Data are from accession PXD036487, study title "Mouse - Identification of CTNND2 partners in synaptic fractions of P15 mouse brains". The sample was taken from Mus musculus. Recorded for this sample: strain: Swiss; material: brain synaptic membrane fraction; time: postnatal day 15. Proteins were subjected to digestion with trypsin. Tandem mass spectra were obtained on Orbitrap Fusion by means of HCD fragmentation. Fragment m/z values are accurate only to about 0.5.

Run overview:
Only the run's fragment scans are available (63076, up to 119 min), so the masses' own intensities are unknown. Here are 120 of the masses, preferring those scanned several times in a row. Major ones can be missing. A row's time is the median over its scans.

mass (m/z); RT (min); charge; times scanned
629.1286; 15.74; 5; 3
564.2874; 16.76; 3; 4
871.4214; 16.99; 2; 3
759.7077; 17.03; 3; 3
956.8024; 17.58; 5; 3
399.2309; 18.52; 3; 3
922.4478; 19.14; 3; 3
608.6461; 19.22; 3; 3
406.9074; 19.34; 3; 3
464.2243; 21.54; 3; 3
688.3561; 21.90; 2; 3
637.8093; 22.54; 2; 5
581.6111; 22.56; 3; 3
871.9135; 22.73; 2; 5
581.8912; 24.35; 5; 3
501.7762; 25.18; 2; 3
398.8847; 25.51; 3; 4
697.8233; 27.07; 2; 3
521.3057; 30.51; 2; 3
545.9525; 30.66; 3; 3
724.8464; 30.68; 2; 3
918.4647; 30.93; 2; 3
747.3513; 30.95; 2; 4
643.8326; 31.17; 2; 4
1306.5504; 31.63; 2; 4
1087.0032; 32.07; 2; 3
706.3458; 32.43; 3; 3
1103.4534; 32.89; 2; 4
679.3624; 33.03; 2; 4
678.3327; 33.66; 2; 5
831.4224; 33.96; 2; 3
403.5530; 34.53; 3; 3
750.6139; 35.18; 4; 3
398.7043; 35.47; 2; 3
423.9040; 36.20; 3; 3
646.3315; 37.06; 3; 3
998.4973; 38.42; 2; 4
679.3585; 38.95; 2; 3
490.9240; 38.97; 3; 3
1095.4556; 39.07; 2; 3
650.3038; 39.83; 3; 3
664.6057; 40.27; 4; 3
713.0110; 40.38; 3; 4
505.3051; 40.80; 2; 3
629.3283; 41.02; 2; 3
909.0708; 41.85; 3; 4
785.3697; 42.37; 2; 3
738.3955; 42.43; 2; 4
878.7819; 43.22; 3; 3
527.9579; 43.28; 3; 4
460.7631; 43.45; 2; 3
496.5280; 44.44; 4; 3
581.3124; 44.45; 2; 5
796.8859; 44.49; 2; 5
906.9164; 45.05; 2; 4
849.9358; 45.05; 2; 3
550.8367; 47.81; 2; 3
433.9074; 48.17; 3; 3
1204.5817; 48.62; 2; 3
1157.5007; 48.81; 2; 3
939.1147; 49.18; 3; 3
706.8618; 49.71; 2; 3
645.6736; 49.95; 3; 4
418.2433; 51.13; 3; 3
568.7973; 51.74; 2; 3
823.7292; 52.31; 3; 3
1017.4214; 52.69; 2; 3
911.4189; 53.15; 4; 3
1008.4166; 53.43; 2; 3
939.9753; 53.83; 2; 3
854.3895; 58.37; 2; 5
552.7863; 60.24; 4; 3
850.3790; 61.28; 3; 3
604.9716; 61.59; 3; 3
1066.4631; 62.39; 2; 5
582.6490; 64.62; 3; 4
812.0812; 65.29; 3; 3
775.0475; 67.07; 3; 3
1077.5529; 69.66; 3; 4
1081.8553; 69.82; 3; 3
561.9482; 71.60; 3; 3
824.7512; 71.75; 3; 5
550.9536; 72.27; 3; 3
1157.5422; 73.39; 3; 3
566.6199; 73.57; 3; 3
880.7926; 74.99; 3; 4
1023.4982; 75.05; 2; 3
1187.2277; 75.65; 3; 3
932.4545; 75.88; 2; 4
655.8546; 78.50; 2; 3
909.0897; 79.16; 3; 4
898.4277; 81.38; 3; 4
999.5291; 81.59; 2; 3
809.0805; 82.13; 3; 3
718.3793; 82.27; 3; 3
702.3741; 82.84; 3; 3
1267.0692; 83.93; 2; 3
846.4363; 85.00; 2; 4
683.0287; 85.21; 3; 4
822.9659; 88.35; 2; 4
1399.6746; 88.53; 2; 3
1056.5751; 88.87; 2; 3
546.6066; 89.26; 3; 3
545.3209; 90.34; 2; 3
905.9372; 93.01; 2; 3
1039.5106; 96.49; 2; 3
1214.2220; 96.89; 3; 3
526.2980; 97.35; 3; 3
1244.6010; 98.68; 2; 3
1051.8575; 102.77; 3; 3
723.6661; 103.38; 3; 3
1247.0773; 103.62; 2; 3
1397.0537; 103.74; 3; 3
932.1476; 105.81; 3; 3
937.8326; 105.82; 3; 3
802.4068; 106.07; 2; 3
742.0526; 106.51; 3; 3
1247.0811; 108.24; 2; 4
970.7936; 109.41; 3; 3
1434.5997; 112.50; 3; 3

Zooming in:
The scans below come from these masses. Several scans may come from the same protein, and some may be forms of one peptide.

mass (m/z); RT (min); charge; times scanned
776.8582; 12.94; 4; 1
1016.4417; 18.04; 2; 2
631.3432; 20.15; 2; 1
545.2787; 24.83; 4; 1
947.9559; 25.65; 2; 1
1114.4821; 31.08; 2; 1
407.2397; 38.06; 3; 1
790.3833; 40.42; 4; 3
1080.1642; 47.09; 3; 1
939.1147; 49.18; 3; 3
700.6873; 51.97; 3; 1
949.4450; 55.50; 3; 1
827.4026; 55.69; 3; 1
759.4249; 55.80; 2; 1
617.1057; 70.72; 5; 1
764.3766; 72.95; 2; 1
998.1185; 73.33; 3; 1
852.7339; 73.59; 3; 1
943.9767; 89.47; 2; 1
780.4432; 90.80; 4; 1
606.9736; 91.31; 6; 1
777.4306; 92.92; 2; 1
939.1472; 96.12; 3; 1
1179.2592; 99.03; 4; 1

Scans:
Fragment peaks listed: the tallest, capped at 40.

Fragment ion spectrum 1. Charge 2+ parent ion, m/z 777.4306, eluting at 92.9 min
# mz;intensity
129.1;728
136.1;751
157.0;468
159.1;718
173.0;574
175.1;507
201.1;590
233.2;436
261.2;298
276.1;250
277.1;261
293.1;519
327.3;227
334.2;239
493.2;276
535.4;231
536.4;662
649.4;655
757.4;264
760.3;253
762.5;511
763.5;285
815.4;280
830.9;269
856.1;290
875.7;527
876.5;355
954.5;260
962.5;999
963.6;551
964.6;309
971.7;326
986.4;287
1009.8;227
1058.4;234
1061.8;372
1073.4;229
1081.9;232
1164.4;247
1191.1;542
Explained peaks: y1 +R (175.1), y4 +PTY (536.4), y5 +L (649.4), y6 +L (762.5), y7 +L (875.7), y8 +S (962.5), y9 +V (1061.8), b2 +SL (201.1), b4 +YE (493.2), y1-H2O (157.0), a2 (173.0), immonium Y (136.1), y6 isotope (763.5), y7 isotope (876.5), y8 isotope (963.6)
Candidates:
- SLYEVSLLLPTYR, high, 99%
Source protein: FAT atypical cadherin 1 (Fat1, A0A1L1SQU7)

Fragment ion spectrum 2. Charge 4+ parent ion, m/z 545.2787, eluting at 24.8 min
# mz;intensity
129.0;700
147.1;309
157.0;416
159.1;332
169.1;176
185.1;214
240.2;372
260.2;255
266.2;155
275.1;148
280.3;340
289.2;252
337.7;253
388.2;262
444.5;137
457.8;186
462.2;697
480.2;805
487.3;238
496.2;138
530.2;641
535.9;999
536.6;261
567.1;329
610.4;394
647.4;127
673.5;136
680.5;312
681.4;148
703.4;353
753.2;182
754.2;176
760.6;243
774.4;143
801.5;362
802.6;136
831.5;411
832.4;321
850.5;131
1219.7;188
Explained peaks: y1 +K (147.1), y2 +L (260.2), y6 (680.5), y10^3+ (388.2), y11 +G (1219.7), y11^2+ (610.4), y13^2+ +SV (703.4), y14^2+ +V (753.2), y15^2+ +P (801.5), y16^3+ +P (567.1), b6^2+ (289.2), b7^2+ +P (337.7), y1-H2O (129.0), b5-H2O (462.2), b5 or b10^2+ (480.2)
Candidates:
- HSAPSPPVSVGSEEHPHSVLK, high, 99%
Source protein: Purine-rich element-binding protein gamma (Purg, Q8R4E6)

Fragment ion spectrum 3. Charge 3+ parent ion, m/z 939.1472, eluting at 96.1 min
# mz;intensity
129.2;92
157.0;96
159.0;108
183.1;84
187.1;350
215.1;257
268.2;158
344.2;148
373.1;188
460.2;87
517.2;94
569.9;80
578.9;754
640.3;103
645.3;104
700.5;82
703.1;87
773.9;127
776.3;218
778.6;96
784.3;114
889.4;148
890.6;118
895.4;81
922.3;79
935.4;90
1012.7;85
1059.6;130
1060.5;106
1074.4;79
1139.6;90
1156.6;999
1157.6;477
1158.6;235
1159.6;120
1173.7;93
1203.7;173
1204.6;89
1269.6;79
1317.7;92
Explained peaks: y3 +PEK (373.1), y4 +S (460.2), y5 +G (517.2), y6 +Q (645.3), y7 +M (776.3), y8 +L (889.4), y10 +GL (1059.6), y11 +P (1156.6), y11^2+ (578.9), y12 +L (1269.6), b2 +TL (215.1), b3 +E (344.2), y1-H2O (129.2), y11-NH3 (1139.6), a2 (187.1), immonium W (159.0), y10 isotope (1060.5), y11 isotope (1157.6)
Candidates:
- TLEPVWKEEASFELPGLLMQGSPEK, fairly high, 90%
Source protein: Rab11 family-interacting protein 2 (Rab11fip2, G3XA57)

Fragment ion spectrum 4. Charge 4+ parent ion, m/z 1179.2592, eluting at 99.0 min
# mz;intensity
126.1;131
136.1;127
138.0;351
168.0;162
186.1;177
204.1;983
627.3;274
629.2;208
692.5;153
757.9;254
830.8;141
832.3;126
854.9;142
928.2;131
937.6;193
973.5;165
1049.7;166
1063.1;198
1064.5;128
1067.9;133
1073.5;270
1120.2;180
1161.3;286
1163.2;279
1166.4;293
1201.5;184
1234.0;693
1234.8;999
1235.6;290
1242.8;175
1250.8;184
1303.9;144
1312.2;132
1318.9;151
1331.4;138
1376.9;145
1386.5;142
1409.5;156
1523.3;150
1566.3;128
Explained peaks: none made
Candidates: not identified

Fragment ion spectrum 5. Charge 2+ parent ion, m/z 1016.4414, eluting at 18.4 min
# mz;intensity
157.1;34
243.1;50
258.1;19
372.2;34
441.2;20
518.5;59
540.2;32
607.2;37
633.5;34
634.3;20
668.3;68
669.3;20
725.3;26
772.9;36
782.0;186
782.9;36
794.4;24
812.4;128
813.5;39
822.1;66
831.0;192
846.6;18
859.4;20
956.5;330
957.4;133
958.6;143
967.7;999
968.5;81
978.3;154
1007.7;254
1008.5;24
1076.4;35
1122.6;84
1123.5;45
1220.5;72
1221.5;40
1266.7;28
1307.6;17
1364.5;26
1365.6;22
Explained peaks: y4 (518.5), y5 +D (633.5), y7 +PE (859.4), y8 +P (956.5), y9 +S[+79.9663] (1123.5), y10 +P (1220.5), y11 +S (1307.6), y12 +G (1364.5), y16^2+ (831.0), b3 +GGQ (243.1), b4 +E (372.2), b6 +PA (540.2), b8 +GA (668.3), b9 +G (725.3), b10 +S (812.4), b12 +PS[+79.9663] (1076.4), y10-H3PO4 (1122.6), y12-H3PO4 (1266.7), y16-H3PO4^2+ (782.0), y16-H2O^2+ (822.1), y17-H3PO4^2+ (846.6), b10-H2O (794.4), b12-H3PO4 (978.3), a5 (441.2), parent-H3PO4^2+ (967.7), parent-H2O^2+ (1007.7), b8 isotope (669.3), b10 isotope (813.5), y8 isotope (957.4), y10 isotope (1221.5), y12 isotope (1365.6)
Candidates:
- GGQEPAGAGSPS[+79.9663]PPEDRNTK, fairly high, 95%
Source protein: Protocadherin 1 (Pcdh1, F7BJK1)

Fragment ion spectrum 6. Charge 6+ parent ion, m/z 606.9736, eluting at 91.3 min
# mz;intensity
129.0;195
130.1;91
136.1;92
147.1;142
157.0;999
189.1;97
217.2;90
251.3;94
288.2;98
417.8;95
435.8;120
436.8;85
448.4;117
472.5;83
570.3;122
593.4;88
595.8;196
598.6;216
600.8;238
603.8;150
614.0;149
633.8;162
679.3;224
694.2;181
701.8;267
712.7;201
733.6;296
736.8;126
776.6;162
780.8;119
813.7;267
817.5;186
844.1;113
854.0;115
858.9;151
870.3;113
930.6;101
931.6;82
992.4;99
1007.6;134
Explained peaks: y1 +K (147.1), y4 +STL (448.4), y7 +GDI (733.6), y15^2+ (844.1), b13^2+ (780.8), b14^2+ +F (854.0), b8-H2O (930.6), a2 (217.2), parent-H2O^6+ (603.8)
Candidates:
- MLRTESDDLHTFLFEIRETTESLHGDISTLK isolated at M+2, fairly high, 90%
Source protein: Nuclear pore complex protein Nup214 (Nup214, Q80U93)

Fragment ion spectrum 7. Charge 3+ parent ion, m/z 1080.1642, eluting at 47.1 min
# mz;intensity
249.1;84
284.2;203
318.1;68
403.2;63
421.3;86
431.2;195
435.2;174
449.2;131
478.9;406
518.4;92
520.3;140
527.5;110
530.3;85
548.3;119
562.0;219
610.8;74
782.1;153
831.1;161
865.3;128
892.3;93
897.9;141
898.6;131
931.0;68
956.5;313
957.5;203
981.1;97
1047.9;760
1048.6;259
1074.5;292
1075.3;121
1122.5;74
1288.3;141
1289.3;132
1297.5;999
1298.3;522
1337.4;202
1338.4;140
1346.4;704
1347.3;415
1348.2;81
Compared with scan 5, this peptide measures about 1206.60 Da heavier. The peaks in common include that scan's y4, y8 and y16^2+.
Explained peaks: y4 (518.4), y8 (956.5), y8^2+ (478.9), y10^2+ +PS[+79.9663] (610.8), y16^2+ (831.1), y24^2+ (1297.5), y25^2+ +P (1346.4), y25^3+ (897.9), y26^3+ +V (931.0), b4 (449.2), b5 +V (548.3), y10-H3PO4 (1122.5), y10-H3PO4^2+ (562.0), b3-H2O (284.2), b4-H2O (431.2), b5-H2O (530.3), a5 (520.3), a4 or y7-H2O^2+ (421.3), y16-H3PO4^2+ or y15^2+ (782.1), parent-H3PO4^3+ (1047.9), parent-H2O^3+ (1074.5), y8 isotope (957.5)
Candidates:
- LSTFVPYQDRGGQEPAGAGSPS[+79.9663]PPEDRNTK, medium, 80%
- LSTFVPYQDRGGQEPAGAGS[+79.9663]PSPPEDRNTK, very low, 5%
Localization is not certain.
Source protein: Protocadherin 1 (Pcdh1, F7BJK1)

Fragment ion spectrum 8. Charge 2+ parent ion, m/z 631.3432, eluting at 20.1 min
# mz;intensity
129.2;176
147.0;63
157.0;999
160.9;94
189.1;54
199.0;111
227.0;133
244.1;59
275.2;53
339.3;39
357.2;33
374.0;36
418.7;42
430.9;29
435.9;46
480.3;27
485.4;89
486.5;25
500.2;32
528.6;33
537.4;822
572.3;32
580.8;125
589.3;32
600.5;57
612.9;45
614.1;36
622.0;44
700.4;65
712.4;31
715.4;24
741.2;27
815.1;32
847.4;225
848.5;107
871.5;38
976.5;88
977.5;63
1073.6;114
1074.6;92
Explained peaks: none made
Candidates: not identified

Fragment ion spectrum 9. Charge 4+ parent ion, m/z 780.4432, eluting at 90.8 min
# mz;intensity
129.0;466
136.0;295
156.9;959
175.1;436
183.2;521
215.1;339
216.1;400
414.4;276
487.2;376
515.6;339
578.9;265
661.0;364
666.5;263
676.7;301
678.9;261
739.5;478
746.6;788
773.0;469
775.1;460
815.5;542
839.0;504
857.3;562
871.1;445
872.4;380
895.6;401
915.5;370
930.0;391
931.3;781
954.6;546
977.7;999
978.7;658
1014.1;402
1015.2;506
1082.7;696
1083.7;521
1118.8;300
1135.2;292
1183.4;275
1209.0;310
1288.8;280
Explained peaks: y6 (746.6), y11 (1288.8), y15^2+ (872.4), y17^2+ +PL (977.7), y19^2+ +PL (1082.7), b2 +SQ (216.1), b9 (954.6), b17^2+ (915.5), b13-H2O^2+ (678.9)
Candidates:
- SQGKPIELTPLPLLKDVPTSEQPELFLK isolated at M+1, fairly high, 90%
Source protein: Serine/threonine-protein phosphatase 2A 56 kDa regulatory subunit epsilon isoform (Ppp2r5e, Q61151)

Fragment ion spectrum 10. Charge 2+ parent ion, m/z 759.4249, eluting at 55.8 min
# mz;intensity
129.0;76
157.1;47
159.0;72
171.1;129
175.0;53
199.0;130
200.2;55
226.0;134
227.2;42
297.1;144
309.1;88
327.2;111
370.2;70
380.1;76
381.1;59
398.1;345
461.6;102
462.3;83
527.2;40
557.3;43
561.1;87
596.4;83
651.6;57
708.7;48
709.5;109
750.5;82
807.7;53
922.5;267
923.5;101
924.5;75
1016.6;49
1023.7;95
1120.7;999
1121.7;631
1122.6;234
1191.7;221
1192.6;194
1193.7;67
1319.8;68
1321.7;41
Explained peaks: y1 +R (175.0), y9 (922.5), y10 +T (1023.7), y11 +P (1120.7), y11^2+ (561.1), y12 +A (1191.7), y13 +Q (1319.8), b2 +TP (199.0), b3 +Q (327.2), b4 +A (398.1), b6 +PT (596.4), y1-H2O (157.1), b3-H2O (309.1), b4-H2O (380.1), a2 (171.1), a4 (370.2), parent-H2O^2+ (750.5), y9 isotope (923.5), y11 isotope (1121.7), y12 isotope (1192.6)
Candidates:
- TPQAPTPANLVVGPR, high, 99%
Source protein: Serine/arginine repetitive matrix protein 2 (Srrm2, Q8BTI8)

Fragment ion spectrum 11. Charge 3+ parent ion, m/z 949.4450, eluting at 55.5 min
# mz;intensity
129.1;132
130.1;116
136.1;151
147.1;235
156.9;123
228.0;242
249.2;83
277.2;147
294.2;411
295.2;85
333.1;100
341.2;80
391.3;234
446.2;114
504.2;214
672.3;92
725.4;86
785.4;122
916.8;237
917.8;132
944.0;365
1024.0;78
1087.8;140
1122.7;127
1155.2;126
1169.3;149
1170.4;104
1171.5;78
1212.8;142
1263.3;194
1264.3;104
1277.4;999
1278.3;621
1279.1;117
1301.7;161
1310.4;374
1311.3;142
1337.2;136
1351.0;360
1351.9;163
Explained peaks: y1 +K (147.1), y2 +F (294.2), y21^2+ (1310.4), y22^3+ +Q (916.8), b2 +VQ (228.0), b18^2+ (1087.8), b19^2+ +Y (1169.3), b20^2+ +S (1212.8), b21^2+ +E (1277.4), b22^2+ +F (1351.0), y1-H2O (129.1), y2-NH3 (277.2), y6-NH3 (785.4), immonium Y (136.1)
Candidates:
- VQAEAERLDQEEAQYQREYSEFK, fairly high, 90%
Source protein: Beclin-1 (Becn1, O88597)

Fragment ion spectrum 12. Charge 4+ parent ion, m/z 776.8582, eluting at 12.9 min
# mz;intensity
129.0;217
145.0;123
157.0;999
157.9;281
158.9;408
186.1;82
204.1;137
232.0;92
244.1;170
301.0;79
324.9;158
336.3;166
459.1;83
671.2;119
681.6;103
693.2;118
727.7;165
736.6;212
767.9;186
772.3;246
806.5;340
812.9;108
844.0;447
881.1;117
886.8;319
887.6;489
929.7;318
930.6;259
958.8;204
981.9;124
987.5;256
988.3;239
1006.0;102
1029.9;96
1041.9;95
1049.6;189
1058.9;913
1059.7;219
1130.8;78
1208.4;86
Explained peaks: y2 +PK (244.1), y4 +SK (459.1), y6^2+ +PD (336.3), y16^2+ (887.6), y20^2+ (1058.9), y22^3+ +GK (767.9), y25^3+ +ELD (886.8), y26^3+ +Q (929.7), y27^3+ +S (958.8), b2 +SG (145.0), b3 +S (232.0), b20^2+ (1029.9), b22^2+ +SD (1130.8), y1-H2O (129.0), y20-H2O^2+ (1049.6), b4-H2O (301.0), a3 (204.1), y6 or b7-H2O (671.2), y23^2+ or b24-H2O^2+ (1208.4)
Candidates:
- SGSSQELDGKPSASPQERSESDSSPDSKPK, high, 99%
Source protein: Serine/arginine repetitive matrix protein 2 (Srrm2, Q8BTI8)

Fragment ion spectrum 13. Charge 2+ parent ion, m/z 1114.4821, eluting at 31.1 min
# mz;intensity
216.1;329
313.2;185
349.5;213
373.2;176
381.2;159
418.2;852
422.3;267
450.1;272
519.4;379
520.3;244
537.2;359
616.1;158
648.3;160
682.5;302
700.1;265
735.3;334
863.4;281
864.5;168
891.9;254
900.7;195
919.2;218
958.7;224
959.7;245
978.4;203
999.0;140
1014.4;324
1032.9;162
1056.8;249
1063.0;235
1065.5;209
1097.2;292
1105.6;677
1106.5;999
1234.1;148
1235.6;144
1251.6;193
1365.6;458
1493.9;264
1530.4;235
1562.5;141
Explained peaks: y4 (418.2), y5 +T (519.4), y6 +E (648.3), y7 +S (735.3), y10 +LEE (1106.5), y13 +DSG (1365.6), y17^2+ (958.7), b3 +PSQ (313.2), b4 +H (450.1), b5 +S (537.2), b7 +YY (863.4), b8 +D (978.4), b9 +S (1065.5), b11 +GL (1235.6), y2-H2O (216.1), a4 (422.3), parent-H2O^2+ (1105.6), b7 isotope (864.5)
Candidates:
- PSQHSYYDSGLEESETPSSK, high, 99%
Source protein: Protocadherin 1 (Pcdh1, F7BJK1)

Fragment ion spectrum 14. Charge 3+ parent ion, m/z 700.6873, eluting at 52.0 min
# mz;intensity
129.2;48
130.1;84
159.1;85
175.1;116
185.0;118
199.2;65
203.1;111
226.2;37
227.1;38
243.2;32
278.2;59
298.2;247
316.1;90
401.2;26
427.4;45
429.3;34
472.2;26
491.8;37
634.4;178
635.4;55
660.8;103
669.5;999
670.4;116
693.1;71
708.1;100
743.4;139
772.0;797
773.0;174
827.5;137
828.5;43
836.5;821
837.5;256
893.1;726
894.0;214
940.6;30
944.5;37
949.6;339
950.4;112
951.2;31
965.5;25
Explained peaks: y1 +R (175.1), y7^2+ (427.4), y8^2+ +E (491.8), y11^2+ +GVE (634.4), y12^2+ +A (669.5), y13^2+ +F (743.4), y14^2+ +G (772.0), y15^2+ +E (836.5), y16^2+ +L (893.1), y17^2+ +L (949.6), b2 +TT (203.1), b3 +L (316.1), b4 +L (429.3), y8-NH3 (965.5), y12-H2O^2+ (660.8), y15-H2O^2+ (827.5), y17-H2O^2+ (940.6), b3-H2O (298.2), a4 (401.2), b2-H2O or y3^2+ (185.0)
Candidates:
- TTLLEGFAGVEEAREQHGR, high, 99%
Source protein: Nuclear pore complex protein Nup214 (Nup214, Q80U93)

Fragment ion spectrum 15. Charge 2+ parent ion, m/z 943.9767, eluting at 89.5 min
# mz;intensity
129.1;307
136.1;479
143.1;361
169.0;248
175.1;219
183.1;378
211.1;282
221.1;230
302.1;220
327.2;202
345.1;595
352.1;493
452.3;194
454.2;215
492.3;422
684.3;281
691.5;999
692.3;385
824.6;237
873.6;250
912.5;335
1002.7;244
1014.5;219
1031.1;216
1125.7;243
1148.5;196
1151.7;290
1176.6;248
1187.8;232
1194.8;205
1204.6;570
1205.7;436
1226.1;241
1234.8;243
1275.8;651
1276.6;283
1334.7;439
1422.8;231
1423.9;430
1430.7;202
Explained peaks: y3 +PTK (345.1), y4 +F (492.3), y12 (1204.6), y13 +A (1275.8), y14 +F (1422.8), b2 +YG (221.1), b3 +M (352.1), y1-H2O (129.1), y3-H2O (327.2), y12 isotope (1205.7), y13 isotope (1276.6)
Candidates:
- YGMLFAGGTNGLNVFPTK, fairly high, 90%
Source protein: Nuclear pore complex protein Nup214 (Nup214, Q80U93)

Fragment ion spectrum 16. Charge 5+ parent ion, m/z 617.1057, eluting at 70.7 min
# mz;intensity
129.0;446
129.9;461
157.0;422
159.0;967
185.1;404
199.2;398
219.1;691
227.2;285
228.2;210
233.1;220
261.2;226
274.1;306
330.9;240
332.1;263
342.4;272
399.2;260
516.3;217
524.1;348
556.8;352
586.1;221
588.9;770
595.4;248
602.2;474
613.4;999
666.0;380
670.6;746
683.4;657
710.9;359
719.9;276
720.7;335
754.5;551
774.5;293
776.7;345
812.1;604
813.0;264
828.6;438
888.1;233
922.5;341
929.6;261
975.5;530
Explained peaks: y2 +VR (274.1), y4 +IE (516.3), y5 +P (613.4), y7 +SK (828.6), y8 +F (975.5), y12^2+ (710.9), y13^2+ +S (754.5), y14^2+ +D (812.1), b2^2+ +KK (129.0), b10^2+ (588.9), y5-H2O (595.4), immonium W (159.0)
Candidates:
- KKNPFEESSEPWDSSMNLFSKPIEVR, high, 99%
Source protein: Rab11 family-interacting protein 2 (Rab11fip2, G3XA57)

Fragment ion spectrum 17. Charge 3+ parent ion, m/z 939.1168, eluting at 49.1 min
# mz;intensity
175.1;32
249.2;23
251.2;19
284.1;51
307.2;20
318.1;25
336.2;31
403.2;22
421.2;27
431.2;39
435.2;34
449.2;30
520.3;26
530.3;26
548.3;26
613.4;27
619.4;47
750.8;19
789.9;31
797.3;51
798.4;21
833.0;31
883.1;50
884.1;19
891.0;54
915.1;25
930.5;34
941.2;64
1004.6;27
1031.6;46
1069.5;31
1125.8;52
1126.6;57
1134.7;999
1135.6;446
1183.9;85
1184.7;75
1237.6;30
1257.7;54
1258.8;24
Explained peaks: y1 +R (175.1), y5 (613.4), y5^2+ (307.2), y7 +PS (797.3), y11 (1069.5), y13 +PA (1237.6), y13^2+ (619.4), y18^2+ (883.1), y20^2+ +QD (1004.6), y22^2+ +PY (1134.7), y23^2+ +V (1183.9), y24^2+ +F (1257.7), b4 (449.2), b5 +V (548.3), b3-H2O (284.1), b4-H2O (431.2), b5-H2O (530.3), a4 (421.2), a5 (520.3), y7 isotope (798.4)
Candidates:
- LSTFVPYQDRGGQEPAGAGSPSPPEDR, fairly high, 90%
Source protein: Protocadherin 1 (Pcdh1, F7BJK1)

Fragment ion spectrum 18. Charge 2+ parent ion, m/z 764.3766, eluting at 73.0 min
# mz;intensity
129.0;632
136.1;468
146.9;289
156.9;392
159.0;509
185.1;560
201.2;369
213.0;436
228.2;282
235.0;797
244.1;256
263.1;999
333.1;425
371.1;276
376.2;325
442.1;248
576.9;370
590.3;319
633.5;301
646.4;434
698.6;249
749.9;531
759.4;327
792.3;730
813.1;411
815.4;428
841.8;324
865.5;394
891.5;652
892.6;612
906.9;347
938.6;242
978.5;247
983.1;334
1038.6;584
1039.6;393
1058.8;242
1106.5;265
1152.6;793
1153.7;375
Explained peaks: y1 +K (146.9), y2 +W (333.1), y4 +KE (590.3), y6 +SD (792.3), y7 +V (891.5), y8 +F (1038.6), y9 +N (1152.6), y9^2+ (576.9), y10^2+ +I (633.5), b2 +DF (263.1), b3 +I (376.2), b8 (938.6), y1-H2O (129.0), a2 (235.0), immonium W (159.0), y8 isotope (1039.6), y9 isotope (1153.7)
Candidates:
- DFINFVSDKEWK, high, 99%
Source protein: Thioredoxin-related transmembrane protein 1 (Tmx1, Q8VBT0)

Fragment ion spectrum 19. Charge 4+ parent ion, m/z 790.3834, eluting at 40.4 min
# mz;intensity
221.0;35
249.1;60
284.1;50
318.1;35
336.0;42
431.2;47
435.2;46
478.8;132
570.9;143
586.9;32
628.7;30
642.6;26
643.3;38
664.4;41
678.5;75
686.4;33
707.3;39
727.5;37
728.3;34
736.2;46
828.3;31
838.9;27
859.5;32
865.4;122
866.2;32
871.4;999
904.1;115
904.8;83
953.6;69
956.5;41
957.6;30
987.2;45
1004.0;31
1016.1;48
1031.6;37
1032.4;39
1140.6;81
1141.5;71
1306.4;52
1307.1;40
Relative to scan 17, the neutral mass is about 343.18 Da heavier. Moved by the same mass, divided by the ion's charge: scan 17's y5 to 956.5 (y8 here), y5^2+ to 478.8 (y8^2+ here), y7 to 1140.6 (y10 here), y22^2+ to 1306.4 (y25^2+ here).
Explained peaks: y7 (859.5), y8 +P (956.5), y8^2+ (478.8), y10 +PS (1140.6), y13^2+ +AGS (678.5), y25^2+ (1306.4), y25^3+ (871.4), y26^3+ +V (904.1), b3-H2O (284.1), b4-H2O (431.2), y17^3+ or y10^2+ (570.9), y8 isotope (957.6), y10 isotope (1141.5)
Candidates:
- LSTFVPYQDRGGQEPAGAGSPSPPEDRNTK, fairly high, 90%
Source protein: Protocadherin 1 (Pcdh1, F7BJK1)

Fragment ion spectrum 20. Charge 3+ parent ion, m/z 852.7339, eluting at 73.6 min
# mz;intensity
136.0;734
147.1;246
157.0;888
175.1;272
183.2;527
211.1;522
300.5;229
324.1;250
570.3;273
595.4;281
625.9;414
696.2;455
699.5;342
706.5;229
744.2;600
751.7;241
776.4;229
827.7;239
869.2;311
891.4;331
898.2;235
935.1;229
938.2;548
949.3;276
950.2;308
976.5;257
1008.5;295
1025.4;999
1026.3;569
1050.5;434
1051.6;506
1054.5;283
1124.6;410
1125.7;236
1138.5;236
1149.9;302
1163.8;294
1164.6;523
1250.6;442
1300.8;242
Explained peaks: y1 +R (175.1), y4 +YQE (595.4), y5 +T (696.2), y7 +NQ (938.2), y8 +S (1025.4), y9 +V (1124.6), y12^2+ +ITY (751.7), b8 (891.4), b9 +Y (1054.5), y1-H2O (157.0), y8-NH3 (1008.5), b11-H2O^2+ (625.9), immonium Y (136.0), y8 isotope (1026.3)
Candidates:
- YAADHFSVYITYVSNQTYQER isolated at M+1, fairly high, 90%
Source protein: Ephexin-1 (Ngef, Q8CHT1)

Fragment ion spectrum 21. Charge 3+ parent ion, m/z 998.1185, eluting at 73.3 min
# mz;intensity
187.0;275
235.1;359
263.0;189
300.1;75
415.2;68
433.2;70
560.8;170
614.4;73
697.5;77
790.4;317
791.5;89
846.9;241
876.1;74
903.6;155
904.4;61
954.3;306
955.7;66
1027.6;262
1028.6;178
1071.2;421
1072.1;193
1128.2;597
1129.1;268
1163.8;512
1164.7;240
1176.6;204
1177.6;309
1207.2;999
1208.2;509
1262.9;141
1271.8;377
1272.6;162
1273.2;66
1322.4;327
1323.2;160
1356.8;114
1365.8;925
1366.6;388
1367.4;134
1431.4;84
Explained peaks: y10^2+ (560.8), y13^2+ +ASD (697.5), y15^2+ +GE (790.4), y16^2+ +I (846.9), y17^2+ +L (903.6), y18^2+ +T (954.3), y19^2+ +F (1027.6), y20^2+ +S (1071.2), y21^2+ +N (1128.2), y22^2+ +A (1163.8), y23^2+ +S (1207.2), y24^2+ +E (1271.8), y25^2+ +T (1322.4), y26^2+ +S (1365.8), y27^2+ +M (1431.4), b2 +MM (263.0), y26-H2O^2+ (1356.8), b4-H2O (433.2), a2 (235.1), y24-H2O^2+ or y24-NH3^2+ (1262.9)
Candidates:
- MMSTESANSFTLIGEASDGGTMENLSRR, high, 99%
Source protein: Beclin-1 (Becn1, O88597)

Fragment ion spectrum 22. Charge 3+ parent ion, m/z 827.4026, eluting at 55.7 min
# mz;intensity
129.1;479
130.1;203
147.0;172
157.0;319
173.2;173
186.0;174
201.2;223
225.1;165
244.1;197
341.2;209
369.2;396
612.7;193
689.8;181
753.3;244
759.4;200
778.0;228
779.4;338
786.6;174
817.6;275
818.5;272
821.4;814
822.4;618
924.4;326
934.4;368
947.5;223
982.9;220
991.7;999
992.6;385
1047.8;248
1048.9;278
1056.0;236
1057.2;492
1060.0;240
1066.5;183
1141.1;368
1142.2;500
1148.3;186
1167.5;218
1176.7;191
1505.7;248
Explained peaks: y1 +K (147.0), y9 (924.4), y11 +AA (1066.5), y16 (1505.7), y16^2+ (753.3), y17^2+ +K (817.6), y19^2+ +SF (934.4), y20^2+ +N (991.7), y21^2+ +I (1047.8), y23^2+ +SL (1148.3), y24^2+ +G (1176.7), b2 +QG (186.0), y1-H2O (129.1), y2-H2O (244.1), b4-NH3 (369.2), a9 (947.5), y20-H2O^2+ or y20-NH3^2+ (982.9), y12 or b24^2+ (1167.5), parent-H2O^3+ (821.4)
Candidates:
- QGSLINSFKPSGPTAASCQLSSGDK, fairly high, 90%
Source protein: Nuclear pore complex protein Nup214 (Nup214, Q80U93)

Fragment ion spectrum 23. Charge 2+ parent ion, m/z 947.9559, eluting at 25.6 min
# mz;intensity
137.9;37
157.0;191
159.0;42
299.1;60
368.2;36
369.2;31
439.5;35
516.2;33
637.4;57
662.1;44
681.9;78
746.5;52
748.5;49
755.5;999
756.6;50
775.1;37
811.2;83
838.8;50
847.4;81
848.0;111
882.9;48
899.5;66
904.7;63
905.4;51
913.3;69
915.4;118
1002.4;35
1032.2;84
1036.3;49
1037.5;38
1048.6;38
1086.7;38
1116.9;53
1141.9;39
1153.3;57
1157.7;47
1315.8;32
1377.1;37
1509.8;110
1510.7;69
Explained peaks: y8 (811.2), y12 (1157.7), y14 +SA (1315.8), y16 +PP (1509.8), y16^2+ (755.5), y18^2+ +PS (847.4), y19^2+ +N (904.7), b3 +SNP (299.1), y16-H2O^2+ (746.5), b4-H2O (368.2), y16 isotope (1510.7)
Candidates:
- SNPSPPSAAMGSAVQHSAAK, fairly high, 90%
Source protein: Nuclear pore complex protein Nup214 (Nup214, Q80U93)

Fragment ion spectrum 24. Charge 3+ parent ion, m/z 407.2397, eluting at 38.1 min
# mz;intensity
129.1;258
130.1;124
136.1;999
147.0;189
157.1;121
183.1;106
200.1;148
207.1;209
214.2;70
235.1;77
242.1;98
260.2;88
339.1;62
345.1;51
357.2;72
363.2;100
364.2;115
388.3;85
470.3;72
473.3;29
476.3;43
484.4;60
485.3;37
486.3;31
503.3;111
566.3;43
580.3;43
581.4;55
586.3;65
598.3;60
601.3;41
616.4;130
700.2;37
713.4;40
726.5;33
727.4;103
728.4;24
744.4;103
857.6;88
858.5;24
Explained peaks: y1 +K (147.0), y2 +L (260.2), y3 +K (388.3), y4 +D (503.3), y5 +L (616.4), y6 +Q (744.4), y7 +I (857.6), b2 +YA (235.1), b3 +Q (363.2), b4 +I (476.3), y1-H2O (129.1), y2-H2O (242.1), y6-H2O (726.5), y6-NH3 (727.4), y8-H2O^2+ (484.4), b3-H2O (345.1), b5-H2O (586.3), a2 (207.1), y6-NH3^2+ or y6-H2O^2+ (364.2), immonium Y (136.1), y6-NH3 isotope (728.4), y7 isotope (858.5)
Candidates:
- YAQIQLDKLK, high, 99%
Source protein: Beclin-1 (Becn1, O88597)

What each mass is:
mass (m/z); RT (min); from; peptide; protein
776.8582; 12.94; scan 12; SGSSQELDGKPSASPQERSESDSSPDSKPK; Srrm2
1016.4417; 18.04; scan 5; GGQEPAGAGSPS[+79.9663]PPEDRNTK; Pcdh1
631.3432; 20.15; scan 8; unknown; -
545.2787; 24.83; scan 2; HSAPSPPVSVGSEEHPHSVLK; Purg
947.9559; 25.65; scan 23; SNPSPPSAAMGSAVQHSAAK; Nup214
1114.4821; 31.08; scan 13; PSQHSYYDSGLEESETPSSK; Pcdh1
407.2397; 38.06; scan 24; YAQIQLDKLK; Becn1
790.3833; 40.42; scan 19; LSTFVPYQDRGGQEPAGAGSPSPPEDRNTK; Pcdh1
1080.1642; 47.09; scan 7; LSTFVPYQDRGGQEPAGAGSPS[+79.9663]PPEDRNTK (site uncertain); Pcdh1
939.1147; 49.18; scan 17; LSTFVPYQDRGGQEPAGAGSPSPPEDR; Pcdh1
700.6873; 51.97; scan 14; TTLLEGFAGVEEAREQHGR; Nup214
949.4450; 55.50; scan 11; VQAEAERLDQEEAQYQREYSEFK; Becn1
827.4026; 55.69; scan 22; QGSLINSFKPSGPTAASCQLSSGDK; Nup214
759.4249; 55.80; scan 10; TPQAPTPANLVVGPR; Srrm2
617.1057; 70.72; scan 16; KKNPFEESSEPWDSSMNLFSKPIEVR; Rab11fip2
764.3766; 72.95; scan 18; DFINFVSDKEWK; Tmx1
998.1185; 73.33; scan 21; MMSTESANSFTLIGEASDGGTMENLSRR; Becn1
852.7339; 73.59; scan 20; YAADHFSVYITYVSNQTYQER isolated at M+1; Ngef
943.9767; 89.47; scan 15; YGMLFAGGTNGLNVFPTK; Nup214
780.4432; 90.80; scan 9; SQGKPIELTPLPLLKDVPTSEQPELFLK isolated at M+1; Ppp2r5e
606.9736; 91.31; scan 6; MLRTESDDLHTFLFEIRETTESLHGDISTLK isolated at M+2; Nup214
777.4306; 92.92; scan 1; SLYEVSLLLPTYR; Fat1
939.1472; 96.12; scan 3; TLEPVWKEEASFELPGLLMQGSPEK; Rab11fip2
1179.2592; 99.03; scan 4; unknown; -

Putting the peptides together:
- Scans 3 and 16: 2 peptides of Rab11 family-interacting protein 2 (Rab11fip2, G3XA57). These scans cover residues 55-79 and 321-346 of its 512 residues.
- Scans 5, 7, 13, 17 and 19: 4 peptides of Protocadherin 1 (Pcdh1, F7BJK1). These scans cover residues 892-911 and 991-1020 of its 1077 residues.
- Scans 6, 14, 15, 22 and 23: 5 peptides of Nuclear pore complex protein Nup214 (Nup214, Q80U93). These scans cover residues 48-65, 733-782, 1136-1155 and 1171-1195 of its 2085 residues.
- Scans 10 and 12: 2 peptides of Serine/arginine repetitive matrix protein 2 (Srrm2, Q8BTI8). These scans cover residues 1495-1524 and 2281-2295 of its 2703 residues.
- Scans 11, 21 and 24: 3 peptides of Beclin-1 (Becn1, O88597). These scans cover residues 86-113, 213-235 and 254-263 of its 448 residues.